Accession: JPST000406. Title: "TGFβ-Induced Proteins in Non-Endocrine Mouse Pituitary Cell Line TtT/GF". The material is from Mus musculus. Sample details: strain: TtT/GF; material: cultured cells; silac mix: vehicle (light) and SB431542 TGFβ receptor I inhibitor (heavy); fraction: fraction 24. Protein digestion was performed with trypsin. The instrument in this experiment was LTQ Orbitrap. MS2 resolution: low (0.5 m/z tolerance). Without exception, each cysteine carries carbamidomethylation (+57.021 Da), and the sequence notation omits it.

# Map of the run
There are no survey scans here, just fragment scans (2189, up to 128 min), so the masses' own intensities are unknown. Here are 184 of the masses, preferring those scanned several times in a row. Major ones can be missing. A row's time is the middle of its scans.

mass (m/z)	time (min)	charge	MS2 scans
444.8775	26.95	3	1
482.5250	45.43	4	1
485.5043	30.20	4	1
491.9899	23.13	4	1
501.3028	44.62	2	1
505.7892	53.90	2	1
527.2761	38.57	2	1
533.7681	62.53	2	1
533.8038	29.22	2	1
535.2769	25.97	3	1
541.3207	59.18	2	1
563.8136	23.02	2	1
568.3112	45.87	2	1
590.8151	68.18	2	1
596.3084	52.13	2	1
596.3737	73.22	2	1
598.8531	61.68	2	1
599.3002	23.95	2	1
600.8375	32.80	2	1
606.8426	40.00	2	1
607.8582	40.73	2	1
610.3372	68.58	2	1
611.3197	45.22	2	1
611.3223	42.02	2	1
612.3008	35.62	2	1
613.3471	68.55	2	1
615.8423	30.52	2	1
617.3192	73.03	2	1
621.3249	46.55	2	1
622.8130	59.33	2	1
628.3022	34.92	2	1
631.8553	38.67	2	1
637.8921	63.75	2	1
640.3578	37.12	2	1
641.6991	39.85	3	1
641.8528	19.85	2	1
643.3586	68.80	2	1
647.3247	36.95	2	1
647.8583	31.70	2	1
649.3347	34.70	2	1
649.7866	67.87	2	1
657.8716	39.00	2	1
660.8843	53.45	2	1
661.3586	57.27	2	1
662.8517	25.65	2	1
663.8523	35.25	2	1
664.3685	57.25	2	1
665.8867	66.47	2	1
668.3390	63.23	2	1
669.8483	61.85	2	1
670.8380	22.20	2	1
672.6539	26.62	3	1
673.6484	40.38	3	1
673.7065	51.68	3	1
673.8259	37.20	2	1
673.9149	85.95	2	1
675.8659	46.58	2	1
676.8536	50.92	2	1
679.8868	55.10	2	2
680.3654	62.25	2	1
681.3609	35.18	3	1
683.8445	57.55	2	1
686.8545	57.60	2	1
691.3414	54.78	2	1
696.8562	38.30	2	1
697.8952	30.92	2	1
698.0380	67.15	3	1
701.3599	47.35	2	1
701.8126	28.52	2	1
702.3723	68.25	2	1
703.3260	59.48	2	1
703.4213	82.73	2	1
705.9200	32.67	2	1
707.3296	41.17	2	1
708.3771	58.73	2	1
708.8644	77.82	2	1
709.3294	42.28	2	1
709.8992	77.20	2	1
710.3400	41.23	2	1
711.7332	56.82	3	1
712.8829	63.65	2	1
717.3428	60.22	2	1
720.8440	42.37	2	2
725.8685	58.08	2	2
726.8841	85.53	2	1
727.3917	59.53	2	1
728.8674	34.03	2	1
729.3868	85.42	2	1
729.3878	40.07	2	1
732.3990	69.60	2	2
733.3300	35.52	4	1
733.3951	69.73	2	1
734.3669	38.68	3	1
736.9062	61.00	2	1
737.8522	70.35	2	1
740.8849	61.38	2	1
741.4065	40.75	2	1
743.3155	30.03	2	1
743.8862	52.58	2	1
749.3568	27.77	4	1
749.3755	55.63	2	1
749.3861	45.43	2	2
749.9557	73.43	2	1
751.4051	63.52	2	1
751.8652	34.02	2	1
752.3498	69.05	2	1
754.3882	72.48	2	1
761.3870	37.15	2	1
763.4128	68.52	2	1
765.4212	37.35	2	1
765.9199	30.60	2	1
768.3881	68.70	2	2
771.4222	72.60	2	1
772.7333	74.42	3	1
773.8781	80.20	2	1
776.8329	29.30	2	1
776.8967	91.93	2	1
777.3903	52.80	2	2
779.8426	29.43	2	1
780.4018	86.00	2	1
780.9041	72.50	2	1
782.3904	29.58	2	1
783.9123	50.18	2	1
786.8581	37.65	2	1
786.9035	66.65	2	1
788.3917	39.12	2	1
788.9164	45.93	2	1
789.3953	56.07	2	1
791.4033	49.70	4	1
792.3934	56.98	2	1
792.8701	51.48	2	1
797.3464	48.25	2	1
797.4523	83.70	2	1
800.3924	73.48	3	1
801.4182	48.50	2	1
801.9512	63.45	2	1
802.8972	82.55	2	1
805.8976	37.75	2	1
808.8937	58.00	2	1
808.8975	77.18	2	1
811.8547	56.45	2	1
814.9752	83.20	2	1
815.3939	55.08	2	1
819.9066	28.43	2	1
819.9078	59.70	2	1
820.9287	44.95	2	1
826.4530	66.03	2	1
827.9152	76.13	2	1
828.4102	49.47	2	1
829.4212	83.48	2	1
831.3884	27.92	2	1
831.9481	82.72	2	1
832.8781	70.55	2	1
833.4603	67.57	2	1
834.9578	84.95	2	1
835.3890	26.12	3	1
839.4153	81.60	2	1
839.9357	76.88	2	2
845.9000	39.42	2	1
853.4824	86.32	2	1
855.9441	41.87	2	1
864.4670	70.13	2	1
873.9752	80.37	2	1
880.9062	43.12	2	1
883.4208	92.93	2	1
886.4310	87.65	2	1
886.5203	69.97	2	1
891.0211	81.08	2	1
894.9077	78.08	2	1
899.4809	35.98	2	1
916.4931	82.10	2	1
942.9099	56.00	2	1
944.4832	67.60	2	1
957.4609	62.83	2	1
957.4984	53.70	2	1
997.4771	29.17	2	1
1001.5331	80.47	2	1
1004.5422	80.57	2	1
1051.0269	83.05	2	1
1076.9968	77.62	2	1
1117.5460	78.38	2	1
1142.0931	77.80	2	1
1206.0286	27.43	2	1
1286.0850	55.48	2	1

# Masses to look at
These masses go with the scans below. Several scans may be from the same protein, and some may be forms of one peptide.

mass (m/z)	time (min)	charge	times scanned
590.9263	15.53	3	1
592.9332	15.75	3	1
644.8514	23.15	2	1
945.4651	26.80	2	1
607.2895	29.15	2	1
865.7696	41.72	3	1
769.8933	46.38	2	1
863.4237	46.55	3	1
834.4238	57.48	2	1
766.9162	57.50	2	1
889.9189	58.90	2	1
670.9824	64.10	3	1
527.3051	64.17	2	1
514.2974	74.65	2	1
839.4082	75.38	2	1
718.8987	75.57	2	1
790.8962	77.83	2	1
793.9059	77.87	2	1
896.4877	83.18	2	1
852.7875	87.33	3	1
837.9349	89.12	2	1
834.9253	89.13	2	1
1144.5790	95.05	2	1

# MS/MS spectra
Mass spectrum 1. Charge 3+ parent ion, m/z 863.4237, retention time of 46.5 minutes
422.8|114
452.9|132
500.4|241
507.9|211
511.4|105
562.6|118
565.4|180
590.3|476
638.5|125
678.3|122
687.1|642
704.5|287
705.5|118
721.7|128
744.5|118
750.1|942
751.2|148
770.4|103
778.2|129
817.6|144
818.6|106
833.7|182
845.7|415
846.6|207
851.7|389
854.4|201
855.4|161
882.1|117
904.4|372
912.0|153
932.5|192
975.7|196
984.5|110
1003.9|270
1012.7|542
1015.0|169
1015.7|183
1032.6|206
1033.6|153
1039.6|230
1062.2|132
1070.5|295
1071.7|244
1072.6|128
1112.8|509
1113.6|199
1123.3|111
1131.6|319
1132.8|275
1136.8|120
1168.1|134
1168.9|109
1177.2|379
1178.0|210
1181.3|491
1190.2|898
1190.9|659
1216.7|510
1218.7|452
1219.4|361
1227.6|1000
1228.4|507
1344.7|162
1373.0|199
Leading candidate: K(+6)TETVCTFQDGALVQHQQWDGK(+6) (0.99)
Source protein: Fatty acid-binding protein 5 (Fabp5, Q05816)
Fragment assignments: y21^2+ at 1227.6; b20^2+ at 1190.2; y12^2+ at 687.1; y17^2+ at 1012.7; b10 at 1216.7; y19^2+ at 1112.8; b21^2+ at 1218.7; y20^2+ at 1177.2; y7 at 904.4; y9 at 1131.6; b18^2+ at 1039.6; y8 at 1032.6; b17^2+ at 975.7; y16^2+ at 932.5; b5 at 565.4; b12 at 1344.7; y8 iso1 at 1033.6; y18^2+ at 1062.2; y13^2+ at 744.5; y15^2+ at 882.1; y4 at 511.4

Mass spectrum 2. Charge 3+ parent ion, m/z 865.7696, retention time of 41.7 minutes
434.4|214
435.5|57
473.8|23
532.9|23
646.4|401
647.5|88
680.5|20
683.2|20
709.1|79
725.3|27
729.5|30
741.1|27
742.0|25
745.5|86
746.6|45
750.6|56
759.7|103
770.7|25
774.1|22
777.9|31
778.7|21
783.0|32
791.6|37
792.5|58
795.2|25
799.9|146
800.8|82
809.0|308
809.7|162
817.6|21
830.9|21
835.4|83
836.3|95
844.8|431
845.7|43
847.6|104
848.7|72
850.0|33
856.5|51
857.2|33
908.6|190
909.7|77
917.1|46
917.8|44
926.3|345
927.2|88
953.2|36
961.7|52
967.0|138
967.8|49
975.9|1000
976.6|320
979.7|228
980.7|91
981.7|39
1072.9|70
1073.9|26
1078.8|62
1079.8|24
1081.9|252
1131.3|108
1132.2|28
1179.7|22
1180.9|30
Leading candidate: K(+6)THIQDNHDGTYTVAYVPDVPGR(+6) (0.99)
Source protein: Filamin-A (Flna, Q8BTM8)
Fragment assignments: b17^2+ at 975.9; b15^2+ at 844.8; y6 at 646.4; b16^2+ at 926.3; b19^2+ at 1081.9; y9 at 979.7; y4 at 434.4; y8 at 908.6; b20^2+ at 1131.3; b13^2+ at 759.7; y6 iso1 at 647.5; y7 at 745.5; b15-H2O^2+ at 835.4; b12^2+ at 709.1; y8 iso1 at 909.7; y10 at 1078.8; y4 iso1 at 435.5; y9-H2O at 961.7; y7 iso1 at 746.6; b6 at 729.5; y21^2+ at 1180.9; y10 iso1 at 1079.8

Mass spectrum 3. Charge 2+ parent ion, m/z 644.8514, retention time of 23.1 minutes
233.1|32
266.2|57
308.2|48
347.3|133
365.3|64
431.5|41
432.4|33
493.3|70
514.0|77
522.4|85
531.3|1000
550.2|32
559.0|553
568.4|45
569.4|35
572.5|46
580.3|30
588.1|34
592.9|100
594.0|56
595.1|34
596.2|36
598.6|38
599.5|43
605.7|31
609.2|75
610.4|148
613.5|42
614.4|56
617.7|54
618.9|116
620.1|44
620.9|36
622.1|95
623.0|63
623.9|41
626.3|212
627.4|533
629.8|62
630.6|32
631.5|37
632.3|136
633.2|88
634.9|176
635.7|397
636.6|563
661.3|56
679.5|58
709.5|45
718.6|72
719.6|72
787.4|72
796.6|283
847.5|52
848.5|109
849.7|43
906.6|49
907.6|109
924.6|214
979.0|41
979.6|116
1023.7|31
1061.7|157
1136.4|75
Leading candidate: NIHQSVSEQIK(+6) (0.99)
Source protein: Calcium/calmodulin-dependent protein kinase type 1 (Camk1, Q91YS8)
Fragment assignments: y9^2+ at 531.3; precursor-H2O^2+ at 635.7; y7 at 796.6; y8 at 924.6; y9 at 1061.7; y5 at 610.4; b3-H2O at 347.3; y8-NH3 at 907.6; y9-H2O^2+ at 522.4; b4 at 493.3; b3 at 365.3; b6 at 679.5; y2 at 266.2; y8-H2O at 906.6; y6 at 709.5; b5 at 580.3

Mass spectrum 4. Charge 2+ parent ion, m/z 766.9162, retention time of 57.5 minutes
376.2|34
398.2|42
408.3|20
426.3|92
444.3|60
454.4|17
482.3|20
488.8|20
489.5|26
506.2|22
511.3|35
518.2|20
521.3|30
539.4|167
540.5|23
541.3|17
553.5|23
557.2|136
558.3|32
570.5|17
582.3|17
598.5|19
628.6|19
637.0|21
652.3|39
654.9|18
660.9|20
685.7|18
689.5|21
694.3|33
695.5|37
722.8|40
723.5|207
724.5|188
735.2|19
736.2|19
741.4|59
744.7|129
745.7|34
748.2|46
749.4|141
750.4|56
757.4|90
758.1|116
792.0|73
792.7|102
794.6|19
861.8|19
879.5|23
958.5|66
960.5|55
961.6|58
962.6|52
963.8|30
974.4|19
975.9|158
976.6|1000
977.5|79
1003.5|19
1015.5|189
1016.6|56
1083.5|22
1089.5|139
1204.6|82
Leading candidate: TGGLDLPSPPSGTSLK(+6) (0.99)
Source protein: Procollagen C-endopeptidase enhancer 1 (Pcolce, Q61398)
Fragment assignments: y10 at 976.6; b8-H2O at 723.5; b6-H2O at 539.4; y11 at 1089.5; b6 at 557.2; precursor-H2O^2+ at 758.1; y8 at 792.7; b5-H2O at 426.3; y12 at 1204.6; y10 iso1 at 977.5; y10-H2O at 958.5; b5 at 444.3; b8 at 741.4; y7 at 695.5; y5 at 511.3; b6 iso1 at 558.3; y9 at 879.5; b6-H2O iso1 at 540.5

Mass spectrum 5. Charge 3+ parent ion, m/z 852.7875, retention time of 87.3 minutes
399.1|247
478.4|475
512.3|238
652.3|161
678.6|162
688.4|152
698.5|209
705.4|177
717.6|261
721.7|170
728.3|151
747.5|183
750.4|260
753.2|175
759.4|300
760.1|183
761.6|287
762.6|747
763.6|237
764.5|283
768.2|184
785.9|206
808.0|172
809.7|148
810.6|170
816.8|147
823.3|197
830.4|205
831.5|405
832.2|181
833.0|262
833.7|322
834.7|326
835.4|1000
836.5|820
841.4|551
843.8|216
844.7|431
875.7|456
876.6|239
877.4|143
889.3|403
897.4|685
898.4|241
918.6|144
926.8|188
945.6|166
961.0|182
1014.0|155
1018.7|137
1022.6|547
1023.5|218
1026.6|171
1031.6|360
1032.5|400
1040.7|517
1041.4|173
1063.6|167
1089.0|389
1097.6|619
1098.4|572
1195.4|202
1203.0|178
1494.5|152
Leading candidate: QK(+6)VEGSEPTTPFNLFIGNLNPNK(+6) (0.90)
Source protein: Nucleolin (Ncl, P09405)
Fragment assignments: y7 at 762.6; y16^2+ at 897.4; b15^2+ at 841.4; y9 at 1022.6; y4 at 478.4; y8 at 875.7; b7 at 764.5; y8 iso1 at 876.6; y7 iso1 at 763.6; y9 iso1 at 1023.5; b17^2+ at 926.8; b14^2+ at 768.2; y13^2+ or b7-NH3 at 747.5; b22^2+ at 1203.0; y6 at 705.4; b10 at 1063.6; b9-NH3 at 945.6; y6-NH3 at 688.4

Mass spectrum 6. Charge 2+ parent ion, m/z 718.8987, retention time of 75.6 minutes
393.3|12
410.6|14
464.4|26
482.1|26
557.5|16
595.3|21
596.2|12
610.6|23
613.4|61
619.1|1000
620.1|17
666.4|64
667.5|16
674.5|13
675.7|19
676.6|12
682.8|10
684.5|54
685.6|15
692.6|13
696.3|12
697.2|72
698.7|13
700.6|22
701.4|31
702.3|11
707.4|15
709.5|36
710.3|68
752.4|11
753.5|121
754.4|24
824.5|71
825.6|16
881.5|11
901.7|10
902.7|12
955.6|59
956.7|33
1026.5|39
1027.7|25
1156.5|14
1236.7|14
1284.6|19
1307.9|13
Leading candidate: SIPLAMAPVFEQK(+6) (0.99)
Source protein: Coatomer subunit gamma-2 (Copg2, Q9QXK3)
Fragment assignments: y11^2+ at 619.1; y6 at 753.5; y7 at 824.5; b7-H2O at 666.4; b6 at 613.4; y8 at 955.6; b7 at 684.5; y9 at 1026.5; y8 iso1 at 956.7; b5-H2O at 464.4; y6 iso1 at 754.4; b6-H2O at 595.3; y7 iso1 at 825.6; b7-H2O iso1 at 667.5; b7 iso1 at 685.6

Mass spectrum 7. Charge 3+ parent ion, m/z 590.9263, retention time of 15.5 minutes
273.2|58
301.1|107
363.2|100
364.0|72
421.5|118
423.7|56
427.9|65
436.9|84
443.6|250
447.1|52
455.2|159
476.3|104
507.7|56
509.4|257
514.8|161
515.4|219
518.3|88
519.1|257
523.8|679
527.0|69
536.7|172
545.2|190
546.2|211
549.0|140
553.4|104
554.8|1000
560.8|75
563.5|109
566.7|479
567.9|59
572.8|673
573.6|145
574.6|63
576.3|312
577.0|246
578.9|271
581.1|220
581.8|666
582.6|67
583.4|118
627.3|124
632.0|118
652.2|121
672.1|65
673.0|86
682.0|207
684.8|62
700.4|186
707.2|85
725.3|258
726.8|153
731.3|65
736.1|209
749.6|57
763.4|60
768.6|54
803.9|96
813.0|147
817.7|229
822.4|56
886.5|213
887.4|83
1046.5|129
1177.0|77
Leading candidate: HYAHTDCPGHADYVK (0.99)
Source protein: Elongation factor Tu, mitochondrial (Tufm, Q8BFR5)
Fragment assignments: y9^2+ at 523.8; b6 at 725.3; b4 at 509.4; b7^2+ or y8^2+ at 443.6; y14^2+ at 817.7; y8 at 886.5; y13^2+ at 736.1; b12^2+ at 682.0; y12^2+ at 700.4; b12^3+ at 455.2; b14^2+ at 813.0; y9 at 1046.5; y11^2+ at 632.0; b2 at 301.1; b6^2+ at 363.2; b14-H2O^2+ at 803.9; b12-H2O^2+ at 673.0; y8 iso1 at 887.4; b13^2+ at 763.4; a2 at 273.2

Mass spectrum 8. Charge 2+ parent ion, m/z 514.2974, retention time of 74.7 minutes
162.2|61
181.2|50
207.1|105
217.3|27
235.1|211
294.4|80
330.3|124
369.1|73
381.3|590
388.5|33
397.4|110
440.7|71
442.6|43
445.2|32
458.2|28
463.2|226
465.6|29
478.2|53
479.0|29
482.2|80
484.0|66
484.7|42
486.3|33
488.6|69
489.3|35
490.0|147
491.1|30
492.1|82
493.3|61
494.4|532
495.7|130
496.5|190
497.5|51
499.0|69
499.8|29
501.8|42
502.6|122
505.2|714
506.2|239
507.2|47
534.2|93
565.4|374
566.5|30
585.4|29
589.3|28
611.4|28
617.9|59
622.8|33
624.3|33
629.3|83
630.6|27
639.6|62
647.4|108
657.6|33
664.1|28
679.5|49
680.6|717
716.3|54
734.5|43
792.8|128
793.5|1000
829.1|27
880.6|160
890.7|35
Leading candidate: FSLDALSLR(+6) (0.99)
Source protein: Cytoplasmic dynein 1 light intermediate chain 1 (Dync1li1, Q8R1Q8)
Fragment assignments: y7 at 793.5; y6 at 680.6; precursor-H2O^2+ at 505.2; y3 at 381.3; y4 at 494.4; y5 at 565.4; b4 at 463.2; b2 at 235.1; y8 at 880.6; b3-H2O at 330.3; y7^2+ at 397.4; b6 at 647.4; a2 at 207.1; b5 at 534.2; y2 at 294.4; y1 at 181.2; b7 at 734.5; y5 iso1 at 566.5; b2-H2O at 217.3

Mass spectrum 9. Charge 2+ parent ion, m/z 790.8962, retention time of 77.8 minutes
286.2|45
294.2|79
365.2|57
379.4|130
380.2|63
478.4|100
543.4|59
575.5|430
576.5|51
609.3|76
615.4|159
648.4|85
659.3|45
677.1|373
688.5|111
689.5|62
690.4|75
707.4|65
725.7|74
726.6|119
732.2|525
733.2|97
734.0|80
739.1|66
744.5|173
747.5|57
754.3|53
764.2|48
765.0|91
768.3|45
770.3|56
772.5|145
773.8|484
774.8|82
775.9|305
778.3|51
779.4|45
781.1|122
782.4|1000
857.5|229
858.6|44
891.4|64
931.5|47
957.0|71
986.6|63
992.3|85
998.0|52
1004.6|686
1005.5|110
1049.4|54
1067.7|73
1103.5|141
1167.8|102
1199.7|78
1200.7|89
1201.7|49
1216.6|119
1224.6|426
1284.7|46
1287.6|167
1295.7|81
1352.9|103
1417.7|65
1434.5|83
Leading candidate: NNGAGYFLEHLAFK (0.99)
Source protein: Cytochrome b-c1 complex subunit 1, mitochondrial (Uqcrc1, Q9CZ13)
Fragment assignments: precursor-H2O^2+ at 782.4; y8 at 1004.6; y9-H2O^2+ at 575.5; y10 at 1224.6; y12^2+ at 677.1; y7 at 857.5; y6 at 744.5; b12 at 1287.6; y5 at 615.4; b10 at 1103.5; b11 at 1216.6; y8 iso1 at 1005.5; y12 at 1352.9; y9 at 1167.8; y4 at 478.4; y11^2+ at 648.4; y11 at 1295.7; y2 at 294.2; b13-NH3 at 1417.7; b7-NH3 at 707.4; y8-H2O at 986.6; y3 at 365.2; b3 at 286.2; y7 iso1 at 858.6

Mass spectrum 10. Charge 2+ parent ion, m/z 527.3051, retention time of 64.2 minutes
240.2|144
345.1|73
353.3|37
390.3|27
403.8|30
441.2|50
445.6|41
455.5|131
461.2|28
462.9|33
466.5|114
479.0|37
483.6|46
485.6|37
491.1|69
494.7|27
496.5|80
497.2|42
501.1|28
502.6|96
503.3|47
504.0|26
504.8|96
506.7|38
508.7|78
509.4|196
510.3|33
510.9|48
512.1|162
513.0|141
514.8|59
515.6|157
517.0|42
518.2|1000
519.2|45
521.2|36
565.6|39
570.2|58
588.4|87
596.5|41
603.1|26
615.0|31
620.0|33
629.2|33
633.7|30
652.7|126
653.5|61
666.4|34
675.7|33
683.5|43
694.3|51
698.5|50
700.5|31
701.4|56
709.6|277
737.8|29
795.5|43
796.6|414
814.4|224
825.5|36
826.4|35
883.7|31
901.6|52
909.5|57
Leading candidate: GSLSGWILSK(+6) (0.99)
Source protein: Calnexin (Canx, P35564)
Fragment assignments: precursor-H2O^2+ at 518.2; y7 at 796.6; y6 at 709.6; b8 at 814.4; y2 or b3-H2O at 240.2; y8^2+ at 455.5; y5 at 652.7; y4 at 466.5; b6 at 588.4; b4 at 345.1; y5 iso1 at 653.5; b7 at 701.4; b9 at 901.6; b7-H2O at 683.5; y3 at 353.3

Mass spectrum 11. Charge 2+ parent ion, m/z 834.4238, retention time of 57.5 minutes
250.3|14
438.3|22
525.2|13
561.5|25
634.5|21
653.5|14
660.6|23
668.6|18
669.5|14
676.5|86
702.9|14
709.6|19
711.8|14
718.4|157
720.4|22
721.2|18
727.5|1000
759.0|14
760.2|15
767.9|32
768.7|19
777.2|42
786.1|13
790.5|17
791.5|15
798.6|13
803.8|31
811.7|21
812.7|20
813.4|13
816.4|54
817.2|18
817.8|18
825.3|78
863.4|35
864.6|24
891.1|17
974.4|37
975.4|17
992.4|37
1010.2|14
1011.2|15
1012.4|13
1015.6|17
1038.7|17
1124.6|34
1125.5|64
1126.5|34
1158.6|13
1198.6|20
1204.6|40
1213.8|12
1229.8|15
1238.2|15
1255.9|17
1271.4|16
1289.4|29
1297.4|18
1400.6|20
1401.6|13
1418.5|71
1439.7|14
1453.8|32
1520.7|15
Leading candidate: TLPTGCFNTPSIEK(+6)P (0.99)
Source protein: Laminin subunit gamma-1 (Lamc1, P02468)
Fragment assignments: y13^2+ at 727.5; y13-H2O^2+ at 718.4; y6 at 676.5; precursor-H2O^2+ at 825.3; b13 at 1418.5; b9-H2O at 974.4; b9 at 992.4; a8 at 863.4; y13 at 1453.8; b12 at 1289.4; b13-H2O at 1400.6

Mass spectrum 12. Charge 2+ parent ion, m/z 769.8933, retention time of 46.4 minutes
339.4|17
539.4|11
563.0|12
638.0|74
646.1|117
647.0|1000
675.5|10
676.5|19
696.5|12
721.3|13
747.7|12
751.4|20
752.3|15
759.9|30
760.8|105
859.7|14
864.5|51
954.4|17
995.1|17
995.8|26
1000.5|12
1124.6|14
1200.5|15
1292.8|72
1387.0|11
Leading candidate: FVPAEMGMHTVSVK(+6) (0.99)
Source protein: Filamin-A (Flna, Q8BTM8)
Fragment assignments: y12^2+ at 647.0; precursor-H2O^2+ at 760.8; y12-H2O^2+ at 638.0; y12 at 1292.8; y8 at 864.5; y9 at 995.8; y6 at 676.5; b9 at 1000.5; y5 at 539.4

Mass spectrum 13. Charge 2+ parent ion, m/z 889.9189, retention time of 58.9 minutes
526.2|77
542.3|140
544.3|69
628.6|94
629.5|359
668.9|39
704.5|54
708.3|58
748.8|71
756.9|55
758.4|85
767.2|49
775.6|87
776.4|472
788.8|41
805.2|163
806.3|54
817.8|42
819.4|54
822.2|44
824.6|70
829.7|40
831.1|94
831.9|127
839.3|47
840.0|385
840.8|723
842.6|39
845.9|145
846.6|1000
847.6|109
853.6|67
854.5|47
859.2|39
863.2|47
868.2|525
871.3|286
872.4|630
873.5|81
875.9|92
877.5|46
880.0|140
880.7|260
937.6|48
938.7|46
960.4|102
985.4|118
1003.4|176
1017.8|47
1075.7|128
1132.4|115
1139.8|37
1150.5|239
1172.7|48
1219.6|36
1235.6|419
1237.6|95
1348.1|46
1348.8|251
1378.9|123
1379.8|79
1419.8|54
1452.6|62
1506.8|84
Leading candidate: SGQSALCDALFSSQSSK(+6) (0.99)
Source protein: E3 SUMO-protein ligase RanBP2 (Ranbp2, Q9ERU9)
Fragment assignments: y16^2+ at 846.6; b9-H2O or y8-NH3 at 872.4; y7 at 776.4; y11 at 1235.6; y6 at 629.5; precursor-H2O^2+ at 880.7; y12 at 1348.8; b11 at 1150.5; b10 at 1003.4; y5 at 542.3; y10 at 1075.7; b10-H2O at 985.4; b11-H2O at 1132.4; y9 at 960.4; b12 at 1237.6; y7-H2O at 758.4; y14 at 1506.8; b6-H2O at 526.2; b6 at 544.3; b14 at 1452.6; y13 at 1419.8; b8 at 819.4; b7 at 704.5; b12-H2O at 1219.6

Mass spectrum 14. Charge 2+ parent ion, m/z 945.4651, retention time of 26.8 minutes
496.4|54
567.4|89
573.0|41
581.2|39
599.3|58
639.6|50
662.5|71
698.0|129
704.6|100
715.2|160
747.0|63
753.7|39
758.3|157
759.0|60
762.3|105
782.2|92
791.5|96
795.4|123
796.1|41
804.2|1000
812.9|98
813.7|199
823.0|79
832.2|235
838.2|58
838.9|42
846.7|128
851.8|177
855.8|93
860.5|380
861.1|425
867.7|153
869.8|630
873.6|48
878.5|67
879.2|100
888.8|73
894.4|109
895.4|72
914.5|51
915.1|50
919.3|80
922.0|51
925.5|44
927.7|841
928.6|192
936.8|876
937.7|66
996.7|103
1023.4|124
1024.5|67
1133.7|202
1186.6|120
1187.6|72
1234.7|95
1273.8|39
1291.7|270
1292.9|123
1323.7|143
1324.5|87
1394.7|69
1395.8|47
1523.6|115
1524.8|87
Leading candidate: LNFSHGTHEYHAETIK(+6) (0.99)
Source protein: Pyruvate kinase PKM (Pkm, P52480)
Fragment assignments: precursor-H2O^2+ at 936.8; b15^2+ at 869.8; b15-H2O^2+ at 860.5; y11 at 1291.7; y14^2+ at 832.2; y9 at 1133.7; y12^2+ at 715.2; y13^2+ at 758.3; y7 at 867.7; b11 at 1323.7; b12^2+ at 698.0; b9 at 1023.4; y11 iso1 at 1292.9; b10 at 1186.6; b13 at 1523.6; b8 at 894.4; y8 at 996.7; y6 at 704.6; b14^2+ at 812.9; y10 at 1234.7; y5 at 567.4; b11 iso1 at 1324.5; b10 iso1 at 1187.6; b8 iso1 at 895.4; b12 at 1394.7; b9 iso1 at 1024.5; b5 at 599.3; y4 at 496.4; b12 iso1 at 1395.8; b5-H2O at 581.2; y11-H2O at 1273.8

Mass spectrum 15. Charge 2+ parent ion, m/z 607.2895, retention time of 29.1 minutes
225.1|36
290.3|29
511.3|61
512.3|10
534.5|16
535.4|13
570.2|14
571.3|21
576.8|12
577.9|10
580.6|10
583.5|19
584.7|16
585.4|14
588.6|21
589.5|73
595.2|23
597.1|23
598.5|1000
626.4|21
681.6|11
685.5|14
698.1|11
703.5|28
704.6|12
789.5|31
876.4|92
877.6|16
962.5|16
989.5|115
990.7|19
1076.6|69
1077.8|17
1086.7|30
Leading candidate: HSLSYDCIGR(+6) (0.99)
Source protein: Hydroxymethylglutaryl-CoA synthase, cytoplasmic (Hmgcs1, Q8JZK9)
Fragment assignments: precursor-H2O^2+ at 598.5; y8 at 989.5; y7 at 876.4; y9 at 1076.6; y4 at 511.3; b2 at 225.1; y6 at 789.5; b6 at 703.5; y5 at 626.4; y8 iso1 at 990.7; y9 iso1 at 1077.8; y7 iso1 at 877.6; b6 iso1 at 704.6; y4 iso1 at 512.3

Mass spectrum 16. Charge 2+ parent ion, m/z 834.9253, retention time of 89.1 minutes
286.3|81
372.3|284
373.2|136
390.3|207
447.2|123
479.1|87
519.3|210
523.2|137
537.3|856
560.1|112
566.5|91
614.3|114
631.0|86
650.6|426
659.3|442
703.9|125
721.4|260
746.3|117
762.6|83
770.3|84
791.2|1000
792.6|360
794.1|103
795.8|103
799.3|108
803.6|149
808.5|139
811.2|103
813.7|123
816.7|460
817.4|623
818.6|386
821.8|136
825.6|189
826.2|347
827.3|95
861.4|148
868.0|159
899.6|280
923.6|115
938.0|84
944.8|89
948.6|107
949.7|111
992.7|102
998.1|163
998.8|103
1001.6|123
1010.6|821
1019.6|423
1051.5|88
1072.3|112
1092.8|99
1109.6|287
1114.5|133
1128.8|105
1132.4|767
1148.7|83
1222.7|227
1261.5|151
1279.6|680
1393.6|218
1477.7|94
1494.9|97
Leading candidate: MLMALVSDSALFNTR (0.99)
Source protein: Cytosolic phospholipase A2 (Pla2g4a, P47713)
Fragment assignments: y4 at 537.3; y9 at 1010.6; b12 at 1279.6; b6 at 659.3; b10 at 1019.6; precursor-H2O^2+ at 826.2; y10 at 1109.6; y3-H2O at 372.3; y6 at 721.4; y11 at 1222.7; b13 at 1393.6; y4-H2O at 519.3; y3 at 390.3; b8 at 861.4; y7 at 808.5; b4 at 447.2; b7 at 746.3; y8 at 923.6; b9 at 948.6; b14-NH3 at 1477.7

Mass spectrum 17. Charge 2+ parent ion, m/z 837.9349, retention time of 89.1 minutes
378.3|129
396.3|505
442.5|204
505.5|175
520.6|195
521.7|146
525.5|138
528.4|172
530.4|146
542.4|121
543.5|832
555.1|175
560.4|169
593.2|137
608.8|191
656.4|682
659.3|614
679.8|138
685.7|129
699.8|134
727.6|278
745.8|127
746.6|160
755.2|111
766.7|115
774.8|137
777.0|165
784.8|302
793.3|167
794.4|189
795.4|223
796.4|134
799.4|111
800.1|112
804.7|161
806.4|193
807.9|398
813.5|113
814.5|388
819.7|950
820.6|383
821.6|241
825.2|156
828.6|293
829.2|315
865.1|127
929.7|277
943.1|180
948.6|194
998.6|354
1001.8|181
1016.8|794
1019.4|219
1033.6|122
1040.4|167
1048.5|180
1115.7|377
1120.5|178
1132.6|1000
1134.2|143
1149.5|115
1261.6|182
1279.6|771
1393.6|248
Relative to scan 16, the neutral mass is about 6.02 Da heavier. Shared peaks include that scan's b6, b7, b9, b10 and b12. Moved by the same mass: scan 16's y3 to 396.3, y4 to 543.5, y6 to 727.6, y7 to 814.5, y8 to 929.7.
Leading candidate: MLMALVSDSALFNTR(+6) (0.99)
Source protein: Cytosolic phospholipase A2 (Pla2g4a, P47713)
Fragment assignments: b11 at 1132.6; y4 at 543.5; y9 at 1016.8; b12 at 1279.6; y5 at 656.4; b6 at 659.3; y3 at 396.3; y7 at 814.5; y10 at 1115.7; precursor-H2O^2+ at 829.2; y6 at 727.6; y8 at 929.7; b10 at 1019.4; b9 at 948.6; b12-H2O at 1261.6; b5 at 560.4; b7 at 746.6; y3-H2O at 378.3; b5-H2O at 542.4

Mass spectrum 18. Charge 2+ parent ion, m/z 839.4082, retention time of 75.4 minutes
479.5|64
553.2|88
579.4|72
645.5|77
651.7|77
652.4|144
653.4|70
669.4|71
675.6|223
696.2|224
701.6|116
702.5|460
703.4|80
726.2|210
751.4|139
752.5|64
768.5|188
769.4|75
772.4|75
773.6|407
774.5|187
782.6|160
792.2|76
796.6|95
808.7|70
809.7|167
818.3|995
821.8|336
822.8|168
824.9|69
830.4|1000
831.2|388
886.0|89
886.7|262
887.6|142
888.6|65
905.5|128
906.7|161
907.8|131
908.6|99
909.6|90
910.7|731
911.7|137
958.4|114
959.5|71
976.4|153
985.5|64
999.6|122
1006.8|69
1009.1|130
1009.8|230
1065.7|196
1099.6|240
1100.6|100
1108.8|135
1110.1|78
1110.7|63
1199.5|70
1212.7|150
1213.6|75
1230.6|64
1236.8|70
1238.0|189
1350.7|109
Leading candidate: WTCCALLAGSEYLK(+6) (0.99)
Source protein: Eukaryotic translation initiation factor 3 subunit D (Eif3d, O70194)
Fragment assignments: precursor-H2O^2+ at 830.4; y6 at 702.5; y7 at 773.6; y8 at 886.7; y12^2+ at 696.2; b8 at 976.4; y11-H2O at 1212.7; b7 at 905.5; y9 at 999.6; b8-H2O at 958.4; y6 iso1 at 703.4; y5 at 645.5; b8-H2O iso1 at 959.5; y11 at 1230.6

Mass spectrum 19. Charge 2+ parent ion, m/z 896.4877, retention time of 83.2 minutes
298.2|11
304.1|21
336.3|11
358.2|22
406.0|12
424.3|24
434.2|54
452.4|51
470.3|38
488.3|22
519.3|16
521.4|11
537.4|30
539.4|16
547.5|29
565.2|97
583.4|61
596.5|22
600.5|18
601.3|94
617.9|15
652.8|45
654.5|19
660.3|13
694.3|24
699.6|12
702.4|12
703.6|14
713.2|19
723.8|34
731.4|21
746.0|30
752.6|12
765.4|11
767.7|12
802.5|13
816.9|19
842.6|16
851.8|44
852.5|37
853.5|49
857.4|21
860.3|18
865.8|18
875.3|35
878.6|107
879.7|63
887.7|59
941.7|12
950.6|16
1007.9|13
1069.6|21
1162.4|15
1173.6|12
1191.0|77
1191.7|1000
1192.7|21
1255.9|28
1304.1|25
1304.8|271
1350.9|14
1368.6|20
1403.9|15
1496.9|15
Leading candidate: STLSVIPSGVQWIQDR(+6) (0.99)
Source protein: Sulfide:quinone oxidoreductase, mitochondrial (Sqor, Q9R112)
Fragment assignments: y10 at 1191.7; y11 at 1304.8; b6 at 601.3; b6-H2O at 583.4; precursor-H2O^2+ at 887.7; y6 at 851.8; b5-H2O at 470.3; y13^2+ at 746.0; y4 at 537.4; b12 at 1255.9; y3 at 424.3; y10^2+ at 596.5; b5 at 488.3; y10 iso1 at 1192.7; b11 at 1069.6; b13 at 1368.6

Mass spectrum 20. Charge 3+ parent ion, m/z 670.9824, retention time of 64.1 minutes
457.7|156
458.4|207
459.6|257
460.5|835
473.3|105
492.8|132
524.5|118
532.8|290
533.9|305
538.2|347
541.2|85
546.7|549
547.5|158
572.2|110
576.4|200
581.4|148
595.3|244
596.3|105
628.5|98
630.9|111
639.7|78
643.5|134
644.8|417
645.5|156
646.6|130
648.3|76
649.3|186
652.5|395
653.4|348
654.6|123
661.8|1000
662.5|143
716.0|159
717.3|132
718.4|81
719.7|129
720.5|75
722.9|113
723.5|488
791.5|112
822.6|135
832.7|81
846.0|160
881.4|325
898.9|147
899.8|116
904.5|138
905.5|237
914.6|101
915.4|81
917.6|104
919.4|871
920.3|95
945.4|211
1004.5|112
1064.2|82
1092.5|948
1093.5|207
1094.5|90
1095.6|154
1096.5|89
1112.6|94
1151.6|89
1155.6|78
Leading candidate: CCNHPYLFPVAAMEAPK(+6) (0.99)
Source protein: Chromodomain-helicase-DNA-binding protein 4 (Chd4, Q6PDQ2)
Fragment assignments: b8 at 1092.5; y9 at 919.4; y9^2+ at 460.5; b8^2+ at 546.7; y7 at 723.5; b10^2+ at 644.8; y6 at 652.5; b15^2+ at 881.4; y10^2+ at 533.9; b9^2+ at 595.3; b7 at 945.4; b8 iso1 at 1093.5; b14^2+ or y15^2+ at 846.0; b12^2+ at 716.0; y5 at 581.4; y8 at 822.6; b4 at 572.2; b7^2+ at 473.3; y9 iso1 at 920.3

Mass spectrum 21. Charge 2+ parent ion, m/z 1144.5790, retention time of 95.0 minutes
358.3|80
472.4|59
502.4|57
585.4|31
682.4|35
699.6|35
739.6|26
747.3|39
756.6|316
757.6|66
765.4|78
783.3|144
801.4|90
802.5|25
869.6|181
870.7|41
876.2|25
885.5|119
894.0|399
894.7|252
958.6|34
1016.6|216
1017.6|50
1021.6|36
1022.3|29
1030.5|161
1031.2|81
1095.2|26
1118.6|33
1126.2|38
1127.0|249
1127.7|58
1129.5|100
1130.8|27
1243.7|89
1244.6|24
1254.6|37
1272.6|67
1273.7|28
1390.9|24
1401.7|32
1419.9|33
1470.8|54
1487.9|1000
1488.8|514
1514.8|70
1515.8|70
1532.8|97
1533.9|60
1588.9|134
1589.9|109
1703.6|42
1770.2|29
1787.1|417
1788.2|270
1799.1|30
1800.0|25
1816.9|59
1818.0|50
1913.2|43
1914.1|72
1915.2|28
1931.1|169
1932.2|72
Leading candidate: VEGSEPTTPFNLFIGNLNPNK (0.99)
Source protein: Nucleolin (Ncl, P09405)
Fragment assignments: y13 at 1487.9; y13 iso1 at 1488.8; y16 at 1787.1; y16^2+ at 894.0; y7 at 756.6; y16 iso1 at 1788.2; y9 at 1016.6; y8 at 869.6; b18 at 1931.1; y19^2+ at 1030.5; b8-H2O at 783.3; y14 at 1588.9; y10 at 1129.5; b14 at 1532.8; b8 at 801.4; y11 at 1243.7; y3 at 358.3; b18-NH3 at 1914.1; b18 iso1 at 1932.2; b14-H2O at 1514.8; b12 at 1272.6; y7 iso1 at 757.6; b14 iso1 at 1533.9; y4 at 472.4; b17 at 1816.9; b5 at 502.4; y13-NH3 at 1470.8; b17 iso1 at 1818.0; y8 iso1 at 870.7; b12-H2O at 1254.6; y6 at 699.6; y17^2+ at 958.6; b13 at 1419.9; b13-H2O at 1401.7; y5 at 585.4; b17-H2O at 1799.1; b18-NH3 iso1 at 1915.2; b12 iso1 at 1273.7; y7-NH3 at 739.6; y20^2+ at 1095.2; b8 iso1 at 802.5; y11 iso1 at 1244.6; y12 at 1390.9

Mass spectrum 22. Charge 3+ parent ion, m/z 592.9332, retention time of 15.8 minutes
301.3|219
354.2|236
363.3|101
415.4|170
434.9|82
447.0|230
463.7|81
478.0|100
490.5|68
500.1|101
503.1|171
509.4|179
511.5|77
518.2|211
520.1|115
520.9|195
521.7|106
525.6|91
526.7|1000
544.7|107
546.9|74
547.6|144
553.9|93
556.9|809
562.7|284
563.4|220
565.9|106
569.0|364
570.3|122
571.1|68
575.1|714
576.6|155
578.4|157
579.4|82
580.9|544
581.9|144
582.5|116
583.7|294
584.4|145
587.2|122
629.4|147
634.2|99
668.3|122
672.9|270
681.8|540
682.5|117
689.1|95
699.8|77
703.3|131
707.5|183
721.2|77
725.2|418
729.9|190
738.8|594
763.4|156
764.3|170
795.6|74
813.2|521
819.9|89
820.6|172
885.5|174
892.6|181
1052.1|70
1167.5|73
Against scan 7, the neutral mass is about 6.02 Da heavier. Recurring here: that scan's b2, b4, b6^2+, b12^2+, b13^2+ and b14^2+. Shifted by that mass, divided by the ion's charge: that scan's y8 to 892.6, y9^2+ to 526.7, y13^2+ to 738.8, y14^2+ to 820.6.
Leading candidate: HYAHTDCPGHADYVK(+6) (0.99)
Source protein: Elongation factor Tu, mitochondrial (Tufm, Q8BFR5)
Fragment assignments: y9^2+ at 526.7; y13^2+ at 738.8; b12^2+ at 681.8; b14^2+ at 813.2; b12-H2O^2+ at 672.9; y8^2+ at 447.0; b2 at 301.3; y8 at 892.6; b4 at 509.4; b7 at 885.5; y14^2+ at 820.6; y3 at 415.4; b13^2+ at 763.4; y10^2+ or y5-NH3 at 584.4; precursor-H2O^3+ at 587.2; b6^2+ at 363.3; b9-H2O^2+ at 511.5; y7 at 795.6; y10 at 1167.5

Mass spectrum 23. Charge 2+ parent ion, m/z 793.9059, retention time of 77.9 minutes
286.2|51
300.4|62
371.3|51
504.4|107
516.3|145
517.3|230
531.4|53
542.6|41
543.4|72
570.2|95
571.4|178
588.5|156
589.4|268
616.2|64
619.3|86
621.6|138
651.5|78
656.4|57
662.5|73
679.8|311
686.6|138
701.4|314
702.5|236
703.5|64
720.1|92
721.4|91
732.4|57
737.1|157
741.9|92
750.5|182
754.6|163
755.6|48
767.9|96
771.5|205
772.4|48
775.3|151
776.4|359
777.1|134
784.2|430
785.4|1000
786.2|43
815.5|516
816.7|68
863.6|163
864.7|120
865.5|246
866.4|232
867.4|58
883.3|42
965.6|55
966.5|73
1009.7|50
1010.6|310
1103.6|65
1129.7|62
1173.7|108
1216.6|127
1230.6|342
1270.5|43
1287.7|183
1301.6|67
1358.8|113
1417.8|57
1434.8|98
Compared with scan 9, this peptide measures about 6.02 Da heavier. Shared peaks include that scan's b3, b10, b11 and b12. Moved by the same mass: that scan's y2 to 300.4, y3 to 371.3, y5 to 621.6, y6 to 750.5, y7 to 863.6.
Leading candidate: NNGAGYFLEHLAFK(+6) (0.99)
Source protein: Cytochrome b-c1 complex subunit 1, mitochondrial (Uqcrc1, Q9CZ13)
Fragment assignments: precursor-H2O^2+ at 785.4; y10 at 1230.6; y12^2+ at 679.8; y8 at 1010.6; b12 at 1287.7; y6 at 750.5; y7 at 863.6; y13^2+ at 737.1; y5 at 621.6; b11 at 1216.6; y12 at 1358.8; y9 at 1173.7; b13 at 1434.8; y11^2+ at 651.5; b9 at 966.5; y11 at 1301.6; b10 at 1103.6; y10^2+ at 616.2; y2 at 300.4; y6-H2O at 732.4; b13-NH3 at 1417.8; y3 at 371.3; b3 at 286.2; b12-NH3 at 1270.5

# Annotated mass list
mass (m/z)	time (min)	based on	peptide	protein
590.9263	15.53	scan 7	HYAHTDCPGHADYVK	Tufm
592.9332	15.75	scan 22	HYAHTDCPGHADYVK(+6)	Tufm
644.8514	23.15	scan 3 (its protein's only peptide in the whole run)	NIHQSVSEQIK(+6)	Camk1 (rests on one peptide)
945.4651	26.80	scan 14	LNFSHGTHEYHAETIK(+6)	Pkm
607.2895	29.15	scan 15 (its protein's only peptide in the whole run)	HSLSYDCIGR(+6)	Hmgcs1 (rests on one peptide)
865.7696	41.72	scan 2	K(+6)THIQDNHDGTYTVAYVPDVPGR(+6)	Flna
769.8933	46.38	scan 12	FVPAEMGMHTVSVK(+6)	Flna
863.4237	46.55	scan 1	K(+6)TETVCTFQDGALVQHQQWDGK(+6)	Fabp5
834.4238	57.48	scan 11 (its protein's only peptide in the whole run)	TLPTGCFNTPSIEK(+6)P	Lamc1 (rests on one peptide)
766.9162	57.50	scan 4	TGGLDLPSPPSGTSLK(+6)	Pcolce
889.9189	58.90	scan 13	SGQSALCDALFSSQSSK(+6)	Ranbp2
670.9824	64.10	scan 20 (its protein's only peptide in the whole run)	CCNHPYLFPVAAMEAPK(+6)	Chd4 (rests on one peptide)
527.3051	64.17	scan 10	GSLSGWILSK(+6)	Canx
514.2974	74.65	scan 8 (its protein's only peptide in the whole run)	FSLDALSLR(+6)	Dync1li1 (rests on one peptide)
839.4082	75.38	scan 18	WTCCALLAGSEYLK(+6)	Eif3d
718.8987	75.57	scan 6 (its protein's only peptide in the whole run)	SIPLAMAPVFEQK(+6)	Copg2 (rests on one peptide)
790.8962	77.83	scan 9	NNGAGYFLEHLAFK	Uqcrc1
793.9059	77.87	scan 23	NNGAGYFLEHLAFK(+6)	Uqcrc1
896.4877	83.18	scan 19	STLSVIPSGVQWIQDR(+6)	Sqor
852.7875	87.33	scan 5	QK(+6)VEGSEPTTPFNLFIGNLNPNK(+6)	Ncl
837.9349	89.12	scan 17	MLMALVSDSALFNTR(+6)	Pla2g4a
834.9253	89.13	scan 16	MLMALVSDSALFNTR	Pla2g4a
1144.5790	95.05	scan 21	VEGSEPTTPFNLFIGNLNPNK	Ncl

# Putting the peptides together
- Scans 2 and 12: 2 peptides of Filamin-A (Flna, Q8BTM8). These scans cover residues 1593-1615 and 2202-2215 of its 2647 residues.
- Scans 5 and 21: 2 peptides of Nucleolin (Ncl, P09405). These scans cover residues 298-320 of its 707 residues.